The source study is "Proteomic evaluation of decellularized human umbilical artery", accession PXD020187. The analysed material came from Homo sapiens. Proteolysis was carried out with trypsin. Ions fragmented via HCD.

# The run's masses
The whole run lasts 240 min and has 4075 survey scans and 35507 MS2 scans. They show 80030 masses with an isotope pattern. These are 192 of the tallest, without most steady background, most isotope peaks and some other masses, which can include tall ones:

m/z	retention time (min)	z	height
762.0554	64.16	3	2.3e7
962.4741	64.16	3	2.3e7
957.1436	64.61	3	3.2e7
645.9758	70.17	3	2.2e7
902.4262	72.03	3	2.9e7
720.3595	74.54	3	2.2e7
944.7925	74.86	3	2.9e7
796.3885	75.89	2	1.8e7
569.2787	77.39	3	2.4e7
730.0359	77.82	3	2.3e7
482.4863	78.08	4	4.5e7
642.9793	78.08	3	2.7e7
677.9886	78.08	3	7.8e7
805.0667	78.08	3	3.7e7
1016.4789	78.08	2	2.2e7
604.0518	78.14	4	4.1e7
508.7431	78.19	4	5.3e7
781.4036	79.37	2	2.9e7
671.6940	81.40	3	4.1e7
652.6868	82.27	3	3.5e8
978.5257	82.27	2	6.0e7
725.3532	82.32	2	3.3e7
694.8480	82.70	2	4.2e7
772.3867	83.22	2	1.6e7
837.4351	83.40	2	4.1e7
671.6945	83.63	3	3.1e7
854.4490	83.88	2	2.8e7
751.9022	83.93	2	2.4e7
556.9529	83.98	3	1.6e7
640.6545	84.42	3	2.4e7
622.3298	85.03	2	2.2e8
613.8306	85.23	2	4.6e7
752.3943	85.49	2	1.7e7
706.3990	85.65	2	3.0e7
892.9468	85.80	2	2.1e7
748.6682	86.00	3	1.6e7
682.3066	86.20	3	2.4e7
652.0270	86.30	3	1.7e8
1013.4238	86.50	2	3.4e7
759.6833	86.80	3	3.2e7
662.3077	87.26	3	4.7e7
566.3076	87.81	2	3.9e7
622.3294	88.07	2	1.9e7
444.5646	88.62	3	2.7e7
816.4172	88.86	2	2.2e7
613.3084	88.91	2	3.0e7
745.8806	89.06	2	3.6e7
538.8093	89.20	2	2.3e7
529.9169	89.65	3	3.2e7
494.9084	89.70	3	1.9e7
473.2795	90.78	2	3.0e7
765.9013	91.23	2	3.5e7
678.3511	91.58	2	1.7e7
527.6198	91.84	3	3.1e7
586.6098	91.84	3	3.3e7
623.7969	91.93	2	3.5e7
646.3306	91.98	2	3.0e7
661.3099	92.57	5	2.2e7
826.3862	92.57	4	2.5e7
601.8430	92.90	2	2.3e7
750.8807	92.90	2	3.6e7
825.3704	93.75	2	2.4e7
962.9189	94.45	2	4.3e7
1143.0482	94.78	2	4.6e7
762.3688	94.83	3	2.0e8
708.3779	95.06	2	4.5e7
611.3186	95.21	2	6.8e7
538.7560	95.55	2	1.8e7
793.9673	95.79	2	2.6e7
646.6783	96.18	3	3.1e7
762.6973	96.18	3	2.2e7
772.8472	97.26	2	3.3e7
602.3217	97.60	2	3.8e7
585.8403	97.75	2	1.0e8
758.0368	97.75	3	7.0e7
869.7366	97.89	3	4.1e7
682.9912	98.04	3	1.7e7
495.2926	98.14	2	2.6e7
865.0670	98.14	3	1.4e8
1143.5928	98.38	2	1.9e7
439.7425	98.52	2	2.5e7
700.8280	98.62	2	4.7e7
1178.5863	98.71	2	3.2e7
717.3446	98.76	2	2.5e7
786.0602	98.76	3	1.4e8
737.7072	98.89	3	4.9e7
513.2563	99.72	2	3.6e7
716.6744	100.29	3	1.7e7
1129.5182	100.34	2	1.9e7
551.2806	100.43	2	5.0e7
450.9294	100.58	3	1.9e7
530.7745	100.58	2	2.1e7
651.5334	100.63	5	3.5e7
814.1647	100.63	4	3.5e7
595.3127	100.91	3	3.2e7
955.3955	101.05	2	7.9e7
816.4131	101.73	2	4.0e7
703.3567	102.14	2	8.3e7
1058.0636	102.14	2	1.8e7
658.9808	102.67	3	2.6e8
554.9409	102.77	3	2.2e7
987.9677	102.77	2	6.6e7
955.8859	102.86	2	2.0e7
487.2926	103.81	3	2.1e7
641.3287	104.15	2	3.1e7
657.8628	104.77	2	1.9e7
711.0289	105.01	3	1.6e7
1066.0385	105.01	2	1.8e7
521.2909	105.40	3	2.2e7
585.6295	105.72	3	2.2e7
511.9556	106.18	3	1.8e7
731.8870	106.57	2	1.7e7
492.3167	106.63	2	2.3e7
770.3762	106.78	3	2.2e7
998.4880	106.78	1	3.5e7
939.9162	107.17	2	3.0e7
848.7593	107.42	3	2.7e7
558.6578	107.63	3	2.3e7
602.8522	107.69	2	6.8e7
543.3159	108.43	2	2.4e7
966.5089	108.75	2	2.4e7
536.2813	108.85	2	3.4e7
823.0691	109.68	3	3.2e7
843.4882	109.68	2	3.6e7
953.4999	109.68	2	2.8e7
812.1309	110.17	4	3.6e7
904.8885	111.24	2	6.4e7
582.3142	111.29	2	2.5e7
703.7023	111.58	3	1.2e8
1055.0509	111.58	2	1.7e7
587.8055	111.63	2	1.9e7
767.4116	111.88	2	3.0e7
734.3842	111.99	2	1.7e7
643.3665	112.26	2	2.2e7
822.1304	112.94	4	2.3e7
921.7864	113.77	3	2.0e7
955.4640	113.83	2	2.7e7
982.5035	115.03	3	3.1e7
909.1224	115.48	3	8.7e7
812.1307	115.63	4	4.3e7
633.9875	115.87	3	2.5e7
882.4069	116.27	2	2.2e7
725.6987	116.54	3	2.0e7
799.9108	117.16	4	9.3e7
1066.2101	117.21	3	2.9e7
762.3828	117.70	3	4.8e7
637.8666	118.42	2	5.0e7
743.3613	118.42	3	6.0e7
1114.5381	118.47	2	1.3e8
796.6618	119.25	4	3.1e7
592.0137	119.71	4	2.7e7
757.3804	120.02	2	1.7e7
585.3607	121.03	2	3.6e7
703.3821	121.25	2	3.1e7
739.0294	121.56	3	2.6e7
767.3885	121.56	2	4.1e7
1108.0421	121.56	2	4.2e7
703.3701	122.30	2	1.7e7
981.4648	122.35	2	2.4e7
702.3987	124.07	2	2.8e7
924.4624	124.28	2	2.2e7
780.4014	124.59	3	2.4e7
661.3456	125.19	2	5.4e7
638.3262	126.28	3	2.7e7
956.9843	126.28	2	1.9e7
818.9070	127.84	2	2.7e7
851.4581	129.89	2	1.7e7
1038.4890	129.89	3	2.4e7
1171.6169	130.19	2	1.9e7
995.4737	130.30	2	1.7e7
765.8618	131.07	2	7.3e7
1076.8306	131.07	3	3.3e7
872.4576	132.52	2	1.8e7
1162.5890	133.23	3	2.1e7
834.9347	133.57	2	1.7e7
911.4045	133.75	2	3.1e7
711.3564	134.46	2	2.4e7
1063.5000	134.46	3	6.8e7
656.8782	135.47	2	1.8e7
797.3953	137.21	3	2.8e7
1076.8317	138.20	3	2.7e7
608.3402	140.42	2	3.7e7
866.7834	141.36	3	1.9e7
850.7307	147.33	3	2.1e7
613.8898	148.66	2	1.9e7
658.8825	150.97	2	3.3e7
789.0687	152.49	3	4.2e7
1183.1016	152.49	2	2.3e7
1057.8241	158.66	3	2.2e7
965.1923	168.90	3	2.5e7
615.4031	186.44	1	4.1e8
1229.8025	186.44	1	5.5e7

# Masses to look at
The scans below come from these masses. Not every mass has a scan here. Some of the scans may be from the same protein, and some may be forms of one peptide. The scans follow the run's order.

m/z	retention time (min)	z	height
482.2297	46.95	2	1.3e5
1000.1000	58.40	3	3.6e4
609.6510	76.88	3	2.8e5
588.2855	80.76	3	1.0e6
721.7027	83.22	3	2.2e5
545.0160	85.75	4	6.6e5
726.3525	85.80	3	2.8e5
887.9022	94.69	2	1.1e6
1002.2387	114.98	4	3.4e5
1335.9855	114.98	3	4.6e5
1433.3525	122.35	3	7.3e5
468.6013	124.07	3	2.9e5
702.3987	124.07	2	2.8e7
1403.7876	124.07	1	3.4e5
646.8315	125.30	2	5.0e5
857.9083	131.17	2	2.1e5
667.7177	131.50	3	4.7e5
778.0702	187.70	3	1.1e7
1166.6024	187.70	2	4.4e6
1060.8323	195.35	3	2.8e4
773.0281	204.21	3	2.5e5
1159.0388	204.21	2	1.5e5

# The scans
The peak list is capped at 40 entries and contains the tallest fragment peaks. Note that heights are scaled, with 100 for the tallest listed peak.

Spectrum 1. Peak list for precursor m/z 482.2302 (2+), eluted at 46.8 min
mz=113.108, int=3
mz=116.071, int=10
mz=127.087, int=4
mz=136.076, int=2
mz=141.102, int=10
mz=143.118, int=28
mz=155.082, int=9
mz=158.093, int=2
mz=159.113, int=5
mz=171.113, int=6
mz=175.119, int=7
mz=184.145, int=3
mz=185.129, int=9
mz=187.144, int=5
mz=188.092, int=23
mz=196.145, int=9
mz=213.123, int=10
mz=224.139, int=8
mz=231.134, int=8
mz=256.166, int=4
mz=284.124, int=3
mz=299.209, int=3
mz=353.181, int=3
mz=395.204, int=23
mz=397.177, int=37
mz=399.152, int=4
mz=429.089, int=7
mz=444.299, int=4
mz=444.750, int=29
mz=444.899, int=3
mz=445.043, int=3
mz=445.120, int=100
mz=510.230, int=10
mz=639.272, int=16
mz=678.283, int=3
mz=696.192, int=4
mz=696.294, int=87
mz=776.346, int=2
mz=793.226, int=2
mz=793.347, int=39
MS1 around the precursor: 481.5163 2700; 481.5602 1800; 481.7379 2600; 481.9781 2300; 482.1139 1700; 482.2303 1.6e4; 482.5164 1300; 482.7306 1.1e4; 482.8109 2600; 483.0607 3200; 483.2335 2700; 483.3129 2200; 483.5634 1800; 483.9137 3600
Possible identities:
1. GIPGEDGYR (0.99)
From: Collagen alpha-3(VI) chain (COL6A3, P12111)
Labelled peaks: PG-CO internal 127.087, imm Y 136.076, a2+ 143.118, PG internal 155.082, y1-NH3+ 158.093, b2+ 171.113, y1+ 175.119, PGE internal 284.124, y3+ 395.204, y7++ 397.177, PGED internal 399.152, y4+ 510.230, y5+ 639.272, y6-H2O+ 678.283, y6+ 696.294, y7+ 793.347

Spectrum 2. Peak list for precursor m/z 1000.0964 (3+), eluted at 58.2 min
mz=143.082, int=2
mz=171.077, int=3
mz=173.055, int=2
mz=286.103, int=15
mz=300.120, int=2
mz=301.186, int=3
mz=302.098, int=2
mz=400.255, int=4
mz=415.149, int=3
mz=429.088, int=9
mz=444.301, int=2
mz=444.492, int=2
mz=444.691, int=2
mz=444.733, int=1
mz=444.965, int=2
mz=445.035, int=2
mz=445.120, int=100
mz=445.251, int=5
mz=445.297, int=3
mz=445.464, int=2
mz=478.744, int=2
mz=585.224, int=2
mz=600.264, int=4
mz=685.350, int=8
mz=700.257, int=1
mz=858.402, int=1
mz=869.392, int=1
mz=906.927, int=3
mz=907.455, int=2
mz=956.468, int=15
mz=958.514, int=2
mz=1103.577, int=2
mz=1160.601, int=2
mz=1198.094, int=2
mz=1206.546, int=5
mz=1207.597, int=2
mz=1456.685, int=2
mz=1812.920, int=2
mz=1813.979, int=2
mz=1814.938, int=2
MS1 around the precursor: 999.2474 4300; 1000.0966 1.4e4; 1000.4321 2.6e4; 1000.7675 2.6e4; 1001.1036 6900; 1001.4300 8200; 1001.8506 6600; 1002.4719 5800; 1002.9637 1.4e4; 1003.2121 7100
Possible identities:
1. DGEP[+15.9949]GDP[+15.9949]GEDGKPGDTGPQGFP[+15.9949]GTP[+15.9949]GDVGPK (0.35)
From: Collagen alpha-1(XVIII) chain (COL18A1, P39060), if the peptide is right
Labelled peaks: b2+ 173.055, P[+15.9949]GD internal 286.103, GEP[+15.9949] internal 300.120, y3+ 301.186, b3+ 302.098, y4+ 400.255, b4+ 415.149, P[+15.9949]GEDGK internal 600.264, y7+ 685.350, y18++ 858.402, y19++ 906.927, y10+ 956.468, y25++ 1206.546

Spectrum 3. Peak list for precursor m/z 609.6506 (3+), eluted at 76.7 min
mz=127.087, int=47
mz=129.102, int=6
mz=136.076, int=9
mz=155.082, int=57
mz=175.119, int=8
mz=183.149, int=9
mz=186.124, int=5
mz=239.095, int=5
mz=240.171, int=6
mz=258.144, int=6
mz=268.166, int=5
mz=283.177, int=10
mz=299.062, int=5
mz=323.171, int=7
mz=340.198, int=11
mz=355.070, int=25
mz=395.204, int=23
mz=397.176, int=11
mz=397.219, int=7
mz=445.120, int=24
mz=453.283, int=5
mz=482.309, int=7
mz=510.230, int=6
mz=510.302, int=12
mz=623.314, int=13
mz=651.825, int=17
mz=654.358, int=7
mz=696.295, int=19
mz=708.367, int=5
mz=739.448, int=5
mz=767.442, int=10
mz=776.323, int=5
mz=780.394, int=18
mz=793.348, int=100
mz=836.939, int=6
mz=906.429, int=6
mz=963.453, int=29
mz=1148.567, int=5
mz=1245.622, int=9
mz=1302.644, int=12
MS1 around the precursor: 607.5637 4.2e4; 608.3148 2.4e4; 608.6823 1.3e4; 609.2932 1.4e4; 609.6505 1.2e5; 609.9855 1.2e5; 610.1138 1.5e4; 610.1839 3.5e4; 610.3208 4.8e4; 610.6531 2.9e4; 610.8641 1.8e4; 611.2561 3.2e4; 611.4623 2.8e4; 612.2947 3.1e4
Against scan 1, this peptide measures about 863.48 Da heavier. Shared peaks include that scan's y1+, y3+, y4+, y6+, y7+ and y7++.
Possible identities:
1. GPIGSIGPK[+57.0215]GIPGEDGYR (0.90)
From: Collagen alpha-3(VI) chain (COL6A3, P12111)
Labelled peaks: a2+ 127.087, imm Y 136.076, b2+ 155.082, y1+ 175.119, a3+ 240.171, IGS internal 258.144, b3+ 268.166, PK[+57.0215] internal 283.177, GPK[+57.0215] internal 340.198, y3+ 395.204, y7++ 397.176, GPK[+57.0215]G internal 397.219, IGPK[+57.0215] internal 453.283, y4+ 510.230, y11++ 623.314, y12++ 651.825, y6+ 696.295, y13++ 708.367, y7-NH3+ 776.323, y15++ 780.394, y7+ 793.348, y16++ 836.939, y8+ 906.429, y9+ 963.453, y10+ 1148.567, y11+ 1245.622, y12+ 1302.644

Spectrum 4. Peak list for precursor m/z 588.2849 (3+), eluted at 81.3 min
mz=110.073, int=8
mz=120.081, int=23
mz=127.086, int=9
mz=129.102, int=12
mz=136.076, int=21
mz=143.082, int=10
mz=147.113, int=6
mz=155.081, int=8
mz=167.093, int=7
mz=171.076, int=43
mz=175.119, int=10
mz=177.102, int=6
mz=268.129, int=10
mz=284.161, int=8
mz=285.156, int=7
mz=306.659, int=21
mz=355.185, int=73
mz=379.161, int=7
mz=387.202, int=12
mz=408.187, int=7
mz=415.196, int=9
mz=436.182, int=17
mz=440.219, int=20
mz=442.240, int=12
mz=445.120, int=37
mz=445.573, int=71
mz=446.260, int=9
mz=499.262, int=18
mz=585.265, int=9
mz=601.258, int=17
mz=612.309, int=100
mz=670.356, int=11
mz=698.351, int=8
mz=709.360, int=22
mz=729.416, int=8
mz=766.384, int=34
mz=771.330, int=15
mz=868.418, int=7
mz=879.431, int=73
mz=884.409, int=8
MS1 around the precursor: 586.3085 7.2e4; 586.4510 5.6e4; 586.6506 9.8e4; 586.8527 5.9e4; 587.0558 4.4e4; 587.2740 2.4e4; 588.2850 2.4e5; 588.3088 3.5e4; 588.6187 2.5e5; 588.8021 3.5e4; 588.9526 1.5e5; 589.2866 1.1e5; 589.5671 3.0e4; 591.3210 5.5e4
Possible identities:
1. EGPP[+15.9949]GFP[+15.9949]GLP[+15.9949]GPP[+15.9949]GPP[+15.9949]GR (0.65)
From: Collagen alpha-1(XVIII) chain (COL18A1, P39060), if the peptide is right
Labelled peaks: imm F 120.081, GP-CO internal 127.086, P[+15.9949]G-CO internal 143.082, GP internal 155.081, P[+15.9949]G internal 171.076, y1+ 175.119, GPP[+15.9949] internal 268.129, P[+15.9949]GL internal 284.161, y6++ 306.659, y7++ 355.185, b4-H2O+ 379.161, PP[+15.9949]GF internal 415.196, b5-H2O+ 436.182, y9++ 440.219, y4+ 442.240, y5+ 499.262, PP[+15.9949]GFP[+15.9949]G internal 585.265, b6+ 601.258, y6+ 612.309, y7+ 709.360, y8+ 766.384, b8+ 771.330, y9+ 879.431, b9+ 884.409

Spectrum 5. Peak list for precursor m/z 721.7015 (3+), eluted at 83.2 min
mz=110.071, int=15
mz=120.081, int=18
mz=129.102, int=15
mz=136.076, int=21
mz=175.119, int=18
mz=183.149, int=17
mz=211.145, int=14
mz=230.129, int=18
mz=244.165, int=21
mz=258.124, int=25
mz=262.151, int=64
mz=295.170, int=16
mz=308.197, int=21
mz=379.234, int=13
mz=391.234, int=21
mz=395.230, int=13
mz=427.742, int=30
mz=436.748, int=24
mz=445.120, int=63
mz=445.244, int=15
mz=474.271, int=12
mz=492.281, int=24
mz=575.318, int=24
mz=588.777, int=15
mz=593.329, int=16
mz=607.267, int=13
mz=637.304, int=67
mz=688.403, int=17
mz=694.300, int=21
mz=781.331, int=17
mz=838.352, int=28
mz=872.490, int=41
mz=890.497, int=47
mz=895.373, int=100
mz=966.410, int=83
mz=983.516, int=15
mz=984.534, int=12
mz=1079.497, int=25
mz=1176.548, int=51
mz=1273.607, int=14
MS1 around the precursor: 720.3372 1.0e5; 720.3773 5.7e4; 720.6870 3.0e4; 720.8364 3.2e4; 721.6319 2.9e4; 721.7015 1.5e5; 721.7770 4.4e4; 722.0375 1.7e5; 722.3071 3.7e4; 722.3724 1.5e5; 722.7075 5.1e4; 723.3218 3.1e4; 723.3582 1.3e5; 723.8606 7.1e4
Possible identities:
1. LPAPP[+15.9949]PVTTPPLAGGSSTEDSR (0.35)
2. LPAP[+15.9949]PPVTTPPLAGGSSTEDSR (0.25)
3. LPAPPP[+15.9949]VTTPPLAGGSSTEDSR (0.10)
From: Collagen alpha-1(XVIII) chain (COL18A1, P39060), if the peptide is right
Labelled peaks for the first candidate: y1+ 175.119, a2+ 183.149, b2+ 211.145, y2+ 262.151, PPL internal 308.197, b4+ 379.234, b5-H2O+ 474.271, b5+ 492.281, PAPP[+15.9949]PV internal 575.318, y12++ 588.777, PVTTPP internal 593.329, y5+ 607.267, y13++ 637.304, b7+ 688.403, y6+ 694.300, y7+ 781.331, y8+ 838.352, b9-H2O+ 872.490, b9+ 890.497, y9+ 895.373, y10+ 966.410, y11+ 1079.497, y12+ 1176.548, y13+ 1273.607

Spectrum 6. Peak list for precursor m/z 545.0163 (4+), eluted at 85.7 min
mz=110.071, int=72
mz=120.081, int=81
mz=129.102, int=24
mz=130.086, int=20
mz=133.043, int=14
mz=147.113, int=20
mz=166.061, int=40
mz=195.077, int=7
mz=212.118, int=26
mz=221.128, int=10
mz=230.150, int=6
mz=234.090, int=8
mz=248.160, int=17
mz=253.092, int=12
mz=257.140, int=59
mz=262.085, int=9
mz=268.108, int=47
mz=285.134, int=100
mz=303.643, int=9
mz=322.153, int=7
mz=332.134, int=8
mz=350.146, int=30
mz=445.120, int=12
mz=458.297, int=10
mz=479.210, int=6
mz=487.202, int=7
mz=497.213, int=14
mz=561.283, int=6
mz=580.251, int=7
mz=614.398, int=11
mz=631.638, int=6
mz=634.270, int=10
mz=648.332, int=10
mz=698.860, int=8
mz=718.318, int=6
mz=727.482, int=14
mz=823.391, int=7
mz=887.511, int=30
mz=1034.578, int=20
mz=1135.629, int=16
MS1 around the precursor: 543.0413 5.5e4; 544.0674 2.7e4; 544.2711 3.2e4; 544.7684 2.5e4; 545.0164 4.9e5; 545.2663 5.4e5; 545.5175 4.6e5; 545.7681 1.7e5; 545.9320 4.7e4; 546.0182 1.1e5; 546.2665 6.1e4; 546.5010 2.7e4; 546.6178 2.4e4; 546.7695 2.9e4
Possible identities:
1. FHPDHFTC[+57.0215]TFC[+57.0215]LRPLTK (0.99)
From: Transforming growth factor beta-1-induced transcript 1 protein (TGFB1I1, O43294)
Labelled peaks: imm H 110.071, imm F 120.081, y1-H2O+ 129.102, y1-NH3+ 130.086, imm C(cam) 133.043, y1+ 147.113, y2-H2O+ 230.150, TC[+57.0215]-CO internal 234.090, y2+ 248.160, DH internal 253.092, a2+ 257.140, TC[+57.0215] internal 262.085, b2+ 285.134, HPD internal 350.146, y4+ 458.297, HPDH internal 487.202, b4+ 497.213, y5+ 614.398, y15+++ 631.638, b5+ 634.270, y10++ 648.332, y11++ 698.860, y6+ 727.482, y7+ 887.511, y8+ 1034.578, y9+ 1135.629

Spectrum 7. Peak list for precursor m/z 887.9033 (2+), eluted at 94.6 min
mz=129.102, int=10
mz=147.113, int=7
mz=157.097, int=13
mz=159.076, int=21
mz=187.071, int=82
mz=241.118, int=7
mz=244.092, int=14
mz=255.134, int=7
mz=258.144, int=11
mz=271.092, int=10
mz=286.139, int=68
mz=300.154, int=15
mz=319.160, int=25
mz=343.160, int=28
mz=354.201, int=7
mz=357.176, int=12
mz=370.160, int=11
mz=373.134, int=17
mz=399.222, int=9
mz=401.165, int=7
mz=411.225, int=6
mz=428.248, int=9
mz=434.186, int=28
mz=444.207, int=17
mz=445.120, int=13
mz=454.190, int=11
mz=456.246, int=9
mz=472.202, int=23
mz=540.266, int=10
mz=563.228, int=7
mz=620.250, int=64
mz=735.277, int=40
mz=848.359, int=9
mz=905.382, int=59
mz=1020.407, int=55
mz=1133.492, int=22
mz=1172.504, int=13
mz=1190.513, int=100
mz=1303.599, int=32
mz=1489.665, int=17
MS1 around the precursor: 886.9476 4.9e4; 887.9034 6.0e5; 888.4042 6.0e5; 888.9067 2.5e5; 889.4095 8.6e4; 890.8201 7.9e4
Possible identities:
1. GEVGEIGLDGLDGEDGDK (0.99)
From: Collagen alpha-3(VI) chain (COL6A3, P12111)
Labelled peaks: y1-H2O+ 129.102, y1+ 147.113, VG internal 157.097, a2+ 159.076, b2+ 187.071, a3+ 258.144, b3+ 286.139, GEI internal 300.154, y3+ 319.160, b4+ 343.160, GEIG internal 357.176, VGEI internal 399.222, DGLD internal 401.165, y4+ 434.186, a5+ 444.207, b5-H2O+ 454.190, b5+ 472.202, y5+ 563.228, y6+ 620.250, y7+ 735.277, y8+ 848.359, y9+ 905.382, y10+ 1020.407, y11+ 1133.492, y12-H2O+ 1172.504, y12+ 1190.513, y13+ 1303.599, y15+ 1489.665

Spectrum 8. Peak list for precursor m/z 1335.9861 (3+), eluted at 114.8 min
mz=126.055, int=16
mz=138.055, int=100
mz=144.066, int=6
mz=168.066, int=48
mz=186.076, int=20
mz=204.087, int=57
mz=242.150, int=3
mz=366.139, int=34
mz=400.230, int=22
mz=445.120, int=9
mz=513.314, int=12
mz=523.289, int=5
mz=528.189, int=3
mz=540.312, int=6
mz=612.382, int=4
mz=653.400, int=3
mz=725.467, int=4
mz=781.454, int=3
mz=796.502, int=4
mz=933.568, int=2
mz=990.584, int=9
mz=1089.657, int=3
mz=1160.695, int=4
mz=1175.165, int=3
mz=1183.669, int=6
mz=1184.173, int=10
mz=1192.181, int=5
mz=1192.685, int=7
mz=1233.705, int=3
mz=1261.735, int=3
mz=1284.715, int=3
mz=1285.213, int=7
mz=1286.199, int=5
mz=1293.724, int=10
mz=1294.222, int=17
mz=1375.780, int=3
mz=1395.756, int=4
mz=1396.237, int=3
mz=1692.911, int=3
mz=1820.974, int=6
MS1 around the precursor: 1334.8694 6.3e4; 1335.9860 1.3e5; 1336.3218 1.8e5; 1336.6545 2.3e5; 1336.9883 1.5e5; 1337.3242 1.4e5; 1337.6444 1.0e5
Possible identities:
1. QLINALQIN[+1622.5816]NTAVGHALVLPAGR (0.90)
From: Collagen alpha-3(VI) chain (COL6A3, P12111)
Labelled peaks: HexNAc fragment oxonium 138.055, HexNAc fragment oxonium 144.066, HexNAc-2H2O oxonium 168.066, HexNAc-H2O oxonium 186.076, HexNAc oxonium 204.087, b2+ 242.150, HexHexNAc oxonium 366.139, y4+ 400.230, y5+ 513.314, b5-NH3+ 523.289, Hex2HexNAc oxonium 528.189, b5+ 540.312, y6+ 612.382, b6+ 653.400, y7+ 725.467, b7+ 781.454, y8+ 796.502, y9+ 933.568, y10+ 990.584, y11+ 1089.657, y12+ 1160.695, Y0++ 1192.181, Y0++ iso1 1192.685, y13+ 1261.735, Y1++ 1293.724, Y1++ iso1 1294.222, y14+ 1375.780

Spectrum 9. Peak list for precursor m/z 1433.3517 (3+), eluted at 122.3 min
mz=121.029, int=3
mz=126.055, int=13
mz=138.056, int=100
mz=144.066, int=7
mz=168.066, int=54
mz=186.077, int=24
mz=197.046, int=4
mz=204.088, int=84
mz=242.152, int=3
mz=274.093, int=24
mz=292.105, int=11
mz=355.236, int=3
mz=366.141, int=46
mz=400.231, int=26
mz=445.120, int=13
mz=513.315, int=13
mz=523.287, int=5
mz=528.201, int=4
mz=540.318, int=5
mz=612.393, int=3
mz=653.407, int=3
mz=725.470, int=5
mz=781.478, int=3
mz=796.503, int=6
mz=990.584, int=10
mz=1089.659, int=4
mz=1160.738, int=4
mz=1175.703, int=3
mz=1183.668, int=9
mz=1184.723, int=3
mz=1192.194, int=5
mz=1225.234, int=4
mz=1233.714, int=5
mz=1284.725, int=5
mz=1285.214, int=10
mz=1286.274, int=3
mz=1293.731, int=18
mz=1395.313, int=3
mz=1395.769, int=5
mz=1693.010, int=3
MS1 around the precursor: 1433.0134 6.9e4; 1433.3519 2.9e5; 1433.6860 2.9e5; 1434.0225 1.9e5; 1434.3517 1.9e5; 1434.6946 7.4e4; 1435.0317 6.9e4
Possible identities:
1. QLINALQIN[+1913.6770]NTAVGHALVLPAGR isolated at M+1 (0.90)
From: Collagen alpha-3(VI) chain (COL6A3, P12111)
Labelled peaks: HexNAc fragment oxonium 138.056, HexNAc fragment oxonium 144.066, HexNAc-2H2O oxonium 168.066, HexNAc-H2O oxonium 186.077, HexNAc oxonium 204.088, b2+ 242.152, NeuAc-H2O oxonium 274.093, NeuAc oxonium 292.105, b3+ 355.236, HexHexNAc oxonium 366.141, y4+ 400.231, y5+ 513.315, b5-NH3+ 523.287, Hex2HexNAc oxonium 528.201, b5+ 540.318, y6+ 612.393, b6+ 653.407, y7+ 725.470, y8+ 796.503, y10+ 990.584, y11+ 1089.659, Y0++ 1192.194, Y1++ 1293.731

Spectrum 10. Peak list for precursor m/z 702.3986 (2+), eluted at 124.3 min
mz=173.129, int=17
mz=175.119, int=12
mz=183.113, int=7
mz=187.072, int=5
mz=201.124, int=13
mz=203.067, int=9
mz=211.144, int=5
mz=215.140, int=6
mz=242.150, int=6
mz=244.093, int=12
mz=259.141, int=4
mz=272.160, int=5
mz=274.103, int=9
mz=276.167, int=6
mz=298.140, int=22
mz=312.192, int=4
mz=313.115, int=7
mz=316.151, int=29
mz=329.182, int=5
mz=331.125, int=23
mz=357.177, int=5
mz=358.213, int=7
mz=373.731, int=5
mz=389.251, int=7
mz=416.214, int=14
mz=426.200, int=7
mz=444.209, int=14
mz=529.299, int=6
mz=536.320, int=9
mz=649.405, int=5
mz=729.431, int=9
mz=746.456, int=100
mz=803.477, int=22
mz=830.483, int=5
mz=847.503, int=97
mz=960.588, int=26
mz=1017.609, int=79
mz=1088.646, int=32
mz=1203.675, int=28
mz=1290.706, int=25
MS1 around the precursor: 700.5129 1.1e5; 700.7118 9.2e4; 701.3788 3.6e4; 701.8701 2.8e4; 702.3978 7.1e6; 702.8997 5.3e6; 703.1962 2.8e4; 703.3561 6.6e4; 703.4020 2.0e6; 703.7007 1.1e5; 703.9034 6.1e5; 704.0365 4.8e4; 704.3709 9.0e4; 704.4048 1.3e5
Possible identities:
1. LSDAGITPLFLTR (0.99)
From: Collagen alpha-3(VI) chain (COL6A3, P12111)
Labelled peaks: a2+ 173.129, y1+ 175.119, b2-H2O+ 183.113, DA internal 187.072, b2+ 201.124, SD internal 203.067, PL internal 211.144, IT internal 215.140, AGI internal 242.150, DAG internal 244.093, y2-NH3+ 259.141, GIT internal 272.160, SDA internal 274.103, y2+ 276.167, b3-H2O+ 298.140, ITP internal 312.192, b3+ 316.151, SDAG internal 331.125, DAGI internal 357.177, PLF internal 358.213, y6++ 373.731, y3+ 389.251, a5+ 416.214, b5-H2O+ 426.200, b5+ 444.209, y4+ 536.320, y5+ 649.405, y6-NH3+ 729.431, y6+ 746.456, y7-NH3+ 830.483, y7+ 847.503, y8+ 960.588, y9+ 1017.609, y10+ 1088.646, y11+ 1203.675, y12+ 1290.706

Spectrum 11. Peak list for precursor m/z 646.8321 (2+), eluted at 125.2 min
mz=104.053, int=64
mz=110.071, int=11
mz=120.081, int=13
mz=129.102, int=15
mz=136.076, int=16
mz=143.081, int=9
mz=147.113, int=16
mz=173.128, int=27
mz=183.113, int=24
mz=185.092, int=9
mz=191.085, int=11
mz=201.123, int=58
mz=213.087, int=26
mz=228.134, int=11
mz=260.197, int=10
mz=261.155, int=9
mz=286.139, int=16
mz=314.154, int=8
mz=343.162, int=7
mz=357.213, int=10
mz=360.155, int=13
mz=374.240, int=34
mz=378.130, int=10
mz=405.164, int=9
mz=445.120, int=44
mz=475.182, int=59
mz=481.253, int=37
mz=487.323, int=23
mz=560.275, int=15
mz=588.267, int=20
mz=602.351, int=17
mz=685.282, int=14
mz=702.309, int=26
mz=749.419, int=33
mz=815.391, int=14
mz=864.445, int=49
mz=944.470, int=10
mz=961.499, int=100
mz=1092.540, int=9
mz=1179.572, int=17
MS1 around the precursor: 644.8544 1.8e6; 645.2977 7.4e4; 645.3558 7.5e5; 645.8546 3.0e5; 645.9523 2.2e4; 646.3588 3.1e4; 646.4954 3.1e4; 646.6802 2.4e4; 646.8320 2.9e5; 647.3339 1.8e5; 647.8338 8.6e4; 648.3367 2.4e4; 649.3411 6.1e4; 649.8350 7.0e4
Possible identities:
1. ISMPDFDLNLK (0.99)
From: Neuroblast differentiation-associated protein AHNAK (AHNAK, Q09666)
Labelled peaks: imm M 104.053, imm F 120.081, y1-H2O+ 129.102, y1+ 147.113, a2+ 173.128, b2-H2O+ 183.113, PD-CO internal 185.092, b2+ 201.123, PD internal 213.087, LN internal 228.134, y2+ 260.197, b3-H2O+ 314.154, DLN internal 343.162, y3-NH3+ 357.213, PDF internal 360.155, y3+ 374.240, DFD internal 378.130, PDFD internal 475.182, y8++ 481.253, y4+ 487.323, PDFDL internal 588.267, y5+ 602.351, PDFDLN internal 702.309, y6+ 749.419, y7+ 864.445, y8-NH3+ 944.470, y8+ 961.499, y9+ 1092.540, y10+ 1179.572

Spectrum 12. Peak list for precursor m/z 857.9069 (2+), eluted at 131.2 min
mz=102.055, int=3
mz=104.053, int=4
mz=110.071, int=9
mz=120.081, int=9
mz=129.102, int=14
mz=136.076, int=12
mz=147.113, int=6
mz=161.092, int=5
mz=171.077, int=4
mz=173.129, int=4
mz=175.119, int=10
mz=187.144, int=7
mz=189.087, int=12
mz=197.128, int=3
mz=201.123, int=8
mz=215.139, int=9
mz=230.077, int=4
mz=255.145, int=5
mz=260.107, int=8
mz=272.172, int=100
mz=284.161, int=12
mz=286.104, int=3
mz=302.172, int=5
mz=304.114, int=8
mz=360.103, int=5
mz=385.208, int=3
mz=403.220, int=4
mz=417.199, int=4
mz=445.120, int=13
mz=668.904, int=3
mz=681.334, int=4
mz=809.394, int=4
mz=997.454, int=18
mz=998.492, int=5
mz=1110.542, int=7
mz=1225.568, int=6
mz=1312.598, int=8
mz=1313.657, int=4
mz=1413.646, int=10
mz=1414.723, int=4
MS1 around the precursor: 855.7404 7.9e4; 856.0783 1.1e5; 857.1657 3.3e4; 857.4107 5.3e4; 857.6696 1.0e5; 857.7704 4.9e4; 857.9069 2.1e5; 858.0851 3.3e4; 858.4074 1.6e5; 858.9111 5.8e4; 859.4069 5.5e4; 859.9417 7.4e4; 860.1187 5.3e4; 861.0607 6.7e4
Possible identities:
1. TSITSDIGMQFFDPR (0.99)
From: Beta-sarcoglycan (SGCB, Q16585)
Labelled peaks: imm M 104.053, imm F 120.081, a2+ 161.092, b2-H2O+ 171.077, SI-CO internal 173.129, y1+ 175.119, IT-CO internal 187.144, b2+ 189.087, IT-H2O internal 197.128, SI internal 201.123, IT internal 215.139, y2-NH3+ 255.145, MQ internal 260.107, y2+ 272.172, b3-H2O+ 284.161, TSD-H2O internal 286.104, b3+ 302.172, TSD internal 304.114, b4-H2O+ 385.208, b4+ 403.220, ITSD internal 417.199, y5+ 681.334, y6+ 809.394, y8+ 997.454, y9+ 1110.542, y10+ 1225.568, y11+ 1312.598, y12+ 1413.646

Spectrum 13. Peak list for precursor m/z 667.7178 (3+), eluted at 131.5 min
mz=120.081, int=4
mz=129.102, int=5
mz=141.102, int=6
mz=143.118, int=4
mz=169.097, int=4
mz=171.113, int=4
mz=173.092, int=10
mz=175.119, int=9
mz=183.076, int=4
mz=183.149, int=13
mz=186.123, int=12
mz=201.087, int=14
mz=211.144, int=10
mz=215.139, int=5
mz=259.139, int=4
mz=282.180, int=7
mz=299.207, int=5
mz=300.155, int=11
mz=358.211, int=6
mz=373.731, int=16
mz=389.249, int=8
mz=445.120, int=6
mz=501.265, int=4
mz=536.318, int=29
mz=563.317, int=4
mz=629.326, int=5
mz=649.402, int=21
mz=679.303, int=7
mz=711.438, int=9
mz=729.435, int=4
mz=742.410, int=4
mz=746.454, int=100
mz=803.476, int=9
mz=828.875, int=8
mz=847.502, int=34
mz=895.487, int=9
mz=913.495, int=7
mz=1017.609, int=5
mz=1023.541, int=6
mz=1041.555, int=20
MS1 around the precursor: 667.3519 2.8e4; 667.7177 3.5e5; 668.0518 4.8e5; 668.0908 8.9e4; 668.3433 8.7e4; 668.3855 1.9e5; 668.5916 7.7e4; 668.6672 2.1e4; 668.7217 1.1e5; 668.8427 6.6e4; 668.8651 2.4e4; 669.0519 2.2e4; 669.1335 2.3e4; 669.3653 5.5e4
Compared with scan 10, the neutral mass is about 597.35 Da heavier. Recurring here: that scan's y1+, y3+, y4+, y5+, y6+, y6++, y7+ and y9+. Moved by the same mass: scan 10's b3+ to 913.495 (b8+ here), b5+ to 1041.555 (b10+ here).
Possible identities:
1. EAVLK[+57.0215]LSDAGITPLFLTR (0.70)
From: Collagen alpha-3(VI) chain (COL6A3, P12111), if the peptide is right
Labelled peaks: imm F 120.081, AV-CO internal 143.118, AV internal 171.113, a2+ 173.092, y1+ 175.119, b2-H2O+ 183.076, PL-CO internal 183.149, y3-H2O++ 186.123, b2+ 201.087, PL internal 211.144, IT internal 215.139, y2-NH3+ 259.139, LK[+57.0215] internal 299.207, b3+ 300.155, PLF internal 358.211, y6++ 373.731, y3+ 389.249, K[+57.0215]LSD internal 501.265, y4+ 536.318, y5+ 649.402, b6+ 711.438, y6-NH3+ 729.435, y6+ 746.454, y7+ 847.502, b8-H2O+ 895.487, b8+ 913.495, y9+ 1017.609, b10-H2O+ 1023.541, b10+ 1041.555

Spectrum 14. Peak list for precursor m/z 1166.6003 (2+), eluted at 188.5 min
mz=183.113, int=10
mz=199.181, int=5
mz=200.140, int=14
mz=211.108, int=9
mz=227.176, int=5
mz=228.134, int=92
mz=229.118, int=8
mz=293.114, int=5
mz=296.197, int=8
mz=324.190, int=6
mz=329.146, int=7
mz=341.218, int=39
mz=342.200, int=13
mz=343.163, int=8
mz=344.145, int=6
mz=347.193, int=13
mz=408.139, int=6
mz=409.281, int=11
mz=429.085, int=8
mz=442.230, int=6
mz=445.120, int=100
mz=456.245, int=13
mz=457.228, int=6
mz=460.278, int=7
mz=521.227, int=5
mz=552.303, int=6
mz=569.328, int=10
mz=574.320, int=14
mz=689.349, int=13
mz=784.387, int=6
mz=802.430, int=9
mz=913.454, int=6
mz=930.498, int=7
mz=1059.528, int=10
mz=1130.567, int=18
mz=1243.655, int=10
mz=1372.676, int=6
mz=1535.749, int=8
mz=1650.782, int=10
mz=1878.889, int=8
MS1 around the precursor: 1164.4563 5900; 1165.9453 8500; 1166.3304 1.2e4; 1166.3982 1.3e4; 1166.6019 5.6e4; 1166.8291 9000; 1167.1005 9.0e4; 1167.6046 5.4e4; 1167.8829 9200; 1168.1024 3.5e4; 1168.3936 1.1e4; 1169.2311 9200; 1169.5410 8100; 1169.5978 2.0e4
Possible identities:
1. LNLLDLDYELAEQLDNIAEK (0.99)
From: Collagen alpha-3(VI) chain (COL6A3, P12111)
Labelled peaks: LL-CO internal 199.181, a2+ 200.140, b2-NH3+ 211.108, LL internal 227.176, b2+ 228.134, LD internal 229.118, YE internal 293.114, b3-NH3+ 324.190, AEQ internal 329.146, b3+ 341.218, LLD internal 342.200, LDN internal 343.163, DLD internal 344.145, y3+ 347.193, DYE internal 408.139, LAEQ internal 442.230, NLLD internal 456.245, LDLD internal 457.228, y4+ 460.278, LDYE internal 521.227, b5-NH3+ 552.303, b5+ 569.328, y5+ 574.320, y6+ 689.349, y7+ 802.430, y8-NH3+ 913.454, y8+ 930.498, y9+ 1059.528, y10+ 1130.567, y11+ 1243.655, y13+ 1535.749, y14+ 1650.782, y16+ 1878.889

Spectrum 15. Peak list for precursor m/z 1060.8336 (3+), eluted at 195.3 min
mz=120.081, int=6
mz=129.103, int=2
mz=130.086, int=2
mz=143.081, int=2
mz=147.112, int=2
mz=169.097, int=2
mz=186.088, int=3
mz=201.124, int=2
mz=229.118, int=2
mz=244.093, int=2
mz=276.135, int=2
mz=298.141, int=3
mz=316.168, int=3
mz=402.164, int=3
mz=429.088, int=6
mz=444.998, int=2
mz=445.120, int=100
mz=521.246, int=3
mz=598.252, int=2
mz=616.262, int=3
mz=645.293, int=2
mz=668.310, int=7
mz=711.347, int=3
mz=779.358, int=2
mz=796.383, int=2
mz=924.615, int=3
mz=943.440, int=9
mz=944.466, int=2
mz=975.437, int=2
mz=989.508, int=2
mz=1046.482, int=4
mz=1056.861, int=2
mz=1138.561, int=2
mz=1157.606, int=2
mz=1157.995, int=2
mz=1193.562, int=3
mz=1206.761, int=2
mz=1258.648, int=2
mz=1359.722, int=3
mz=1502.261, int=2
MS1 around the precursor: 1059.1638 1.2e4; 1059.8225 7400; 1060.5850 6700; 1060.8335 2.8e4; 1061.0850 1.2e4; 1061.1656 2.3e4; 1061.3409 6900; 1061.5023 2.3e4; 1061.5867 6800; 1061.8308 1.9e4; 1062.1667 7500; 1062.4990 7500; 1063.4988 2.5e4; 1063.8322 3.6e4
Possible identities:
1. AAGSDVDIDMAFILDSAETTTLFQFNEMK (0.90)
From: Collagen alpha-3(VI) chain (COL6A3, P12111)
Labelled peaks: imm F 120.081, y1-H2O+ 129.103, y1-NH3+ 130.086, b2+ 143.081, y1+ 147.112, b5+ 402.164, y4+ 521.246, b7-H2O+ 598.252, b7+ 616.262, y5+ 668.310, y7+ 943.440

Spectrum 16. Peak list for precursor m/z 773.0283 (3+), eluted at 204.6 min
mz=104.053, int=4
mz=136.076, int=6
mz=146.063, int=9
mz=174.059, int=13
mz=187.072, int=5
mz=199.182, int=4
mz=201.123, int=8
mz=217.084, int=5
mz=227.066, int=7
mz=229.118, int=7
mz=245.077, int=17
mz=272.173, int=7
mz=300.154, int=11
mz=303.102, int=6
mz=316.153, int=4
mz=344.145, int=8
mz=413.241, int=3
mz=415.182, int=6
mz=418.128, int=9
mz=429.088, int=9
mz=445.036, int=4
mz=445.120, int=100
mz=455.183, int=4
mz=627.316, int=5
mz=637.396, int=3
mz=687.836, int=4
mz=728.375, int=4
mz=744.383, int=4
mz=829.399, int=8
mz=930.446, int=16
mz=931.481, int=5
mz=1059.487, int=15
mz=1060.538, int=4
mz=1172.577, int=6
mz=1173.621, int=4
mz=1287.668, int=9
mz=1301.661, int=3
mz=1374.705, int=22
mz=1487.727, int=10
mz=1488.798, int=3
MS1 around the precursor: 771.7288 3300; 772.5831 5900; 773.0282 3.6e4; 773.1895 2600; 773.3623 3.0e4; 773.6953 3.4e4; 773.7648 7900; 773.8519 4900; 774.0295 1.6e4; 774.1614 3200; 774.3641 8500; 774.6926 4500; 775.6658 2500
Possible identities:
1. [+42.0106]-MEDLDALLSDLETTTSHMPR (0.90)
From: Transforming growth factor beta-1-induced transcript 1 protein (TGFB1I1, O43294)
Labelled peaks: imm M 104.053, a1+ 146.063, b1+ 174.059, y2+ 272.173, LDA internal 300.154, b2+ 303.102, LSD internal 316.153, DLD internal 344.145, LDAL internal 413.241, DLDA internal 415.182, b3+ 418.128, y7+ 829.399, y8+ 930.446, y9+ 1059.487, y10+ 1172.577, y13+ 1487.727

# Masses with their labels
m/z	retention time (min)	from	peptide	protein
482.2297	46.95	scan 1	GIPGEDGYR	COL6A3
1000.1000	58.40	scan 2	DGEP[+15.9949]GDP[+15.9949]GEDGKPGDTGPQGFP[+15.9949]GTP[+15.9949]GDVGPK (only a guess)	COL18A1, if the peptide is right
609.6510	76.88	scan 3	GPIGSIGPK[+57.0215]GIPGEDGYR	COL6A3
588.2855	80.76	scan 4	EGPP[+15.9949]GFP[+15.9949]GLP[+15.9949]GPP[+15.9949]GPP[+15.9949]GR (uncertain)	COL18A1, if the peptide is right
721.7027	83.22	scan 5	LPAPP[+15.9949]PVTTPPLAGGSSTEDSR (only a guess)	COL18A1, if the peptide is right
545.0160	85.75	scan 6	FHPDHFTC[+57.0215]TFC[+57.0215]LRPLTK	TGFB1I1
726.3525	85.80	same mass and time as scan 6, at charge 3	FHPDHFTC[+57.0215]TFC[+57.0215]LRPLTK	TGFB1I1
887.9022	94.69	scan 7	GEVGEIGLDGLDGEDGDK	COL6A3
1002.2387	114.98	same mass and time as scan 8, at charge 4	QLINALQIN[+1622.5816]NTAVGHALVLPAGR	COL6A3
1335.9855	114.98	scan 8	QLINALQIN[+1622.5816]NTAVGHALVLPAGR	COL6A3
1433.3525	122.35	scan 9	QLINALQIN[+1913.6770]NTAVGHALVLPAGR isolated at M+1	COL6A3
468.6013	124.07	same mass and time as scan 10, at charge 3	LSDAGITPLFLTR	COL6A3
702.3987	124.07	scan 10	LSDAGITPLFLTR	COL6A3
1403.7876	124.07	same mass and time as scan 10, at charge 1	LSDAGITPLFLTR	COL6A3
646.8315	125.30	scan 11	ISMPDFDLNLK	AHNAK
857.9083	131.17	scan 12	TSITSDIGMQFFDPR	SGCB
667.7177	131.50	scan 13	EAVLK[+57.0215]LSDAGITPLFLTR (uncertain)	COL6A3, if the peptide is right
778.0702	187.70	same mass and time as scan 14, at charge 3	LNLLDLDYELAEQLDNIAEK	COL6A3
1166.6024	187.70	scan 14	LNLLDLDYELAEQLDNIAEK	COL6A3
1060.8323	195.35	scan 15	AAGSDVDIDMAFILDSAETTTLFQFNEMK	COL6A3
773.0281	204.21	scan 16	[+42.0106]-MEDLDALLSDLETTTSHMPR	TGFB1I1
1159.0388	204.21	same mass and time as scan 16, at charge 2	[+42.0106]-MEDLDALLSDLETTTSHMPR	TGFB1I1

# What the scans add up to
- Scans 1, 3, 7, 8, 9, 10, 14 and 15: 7 peptides of Collagen alpha-3(VI) chain (COL6A3, P12111). These scans cover residues 2008-2027, 2044-2061, 2104-2121, 2533-2545, 2550-2572 and 2611-2639 of its 3177 residues. Scan 13 may belong here too.
- Scans 6 and 16: 2 peptides of Transforming growth factor beta-1-induced transcript 1 protein (TGFB1I1, O43294). These scans cover residues 1-20 and 424-440 of its 461 residues.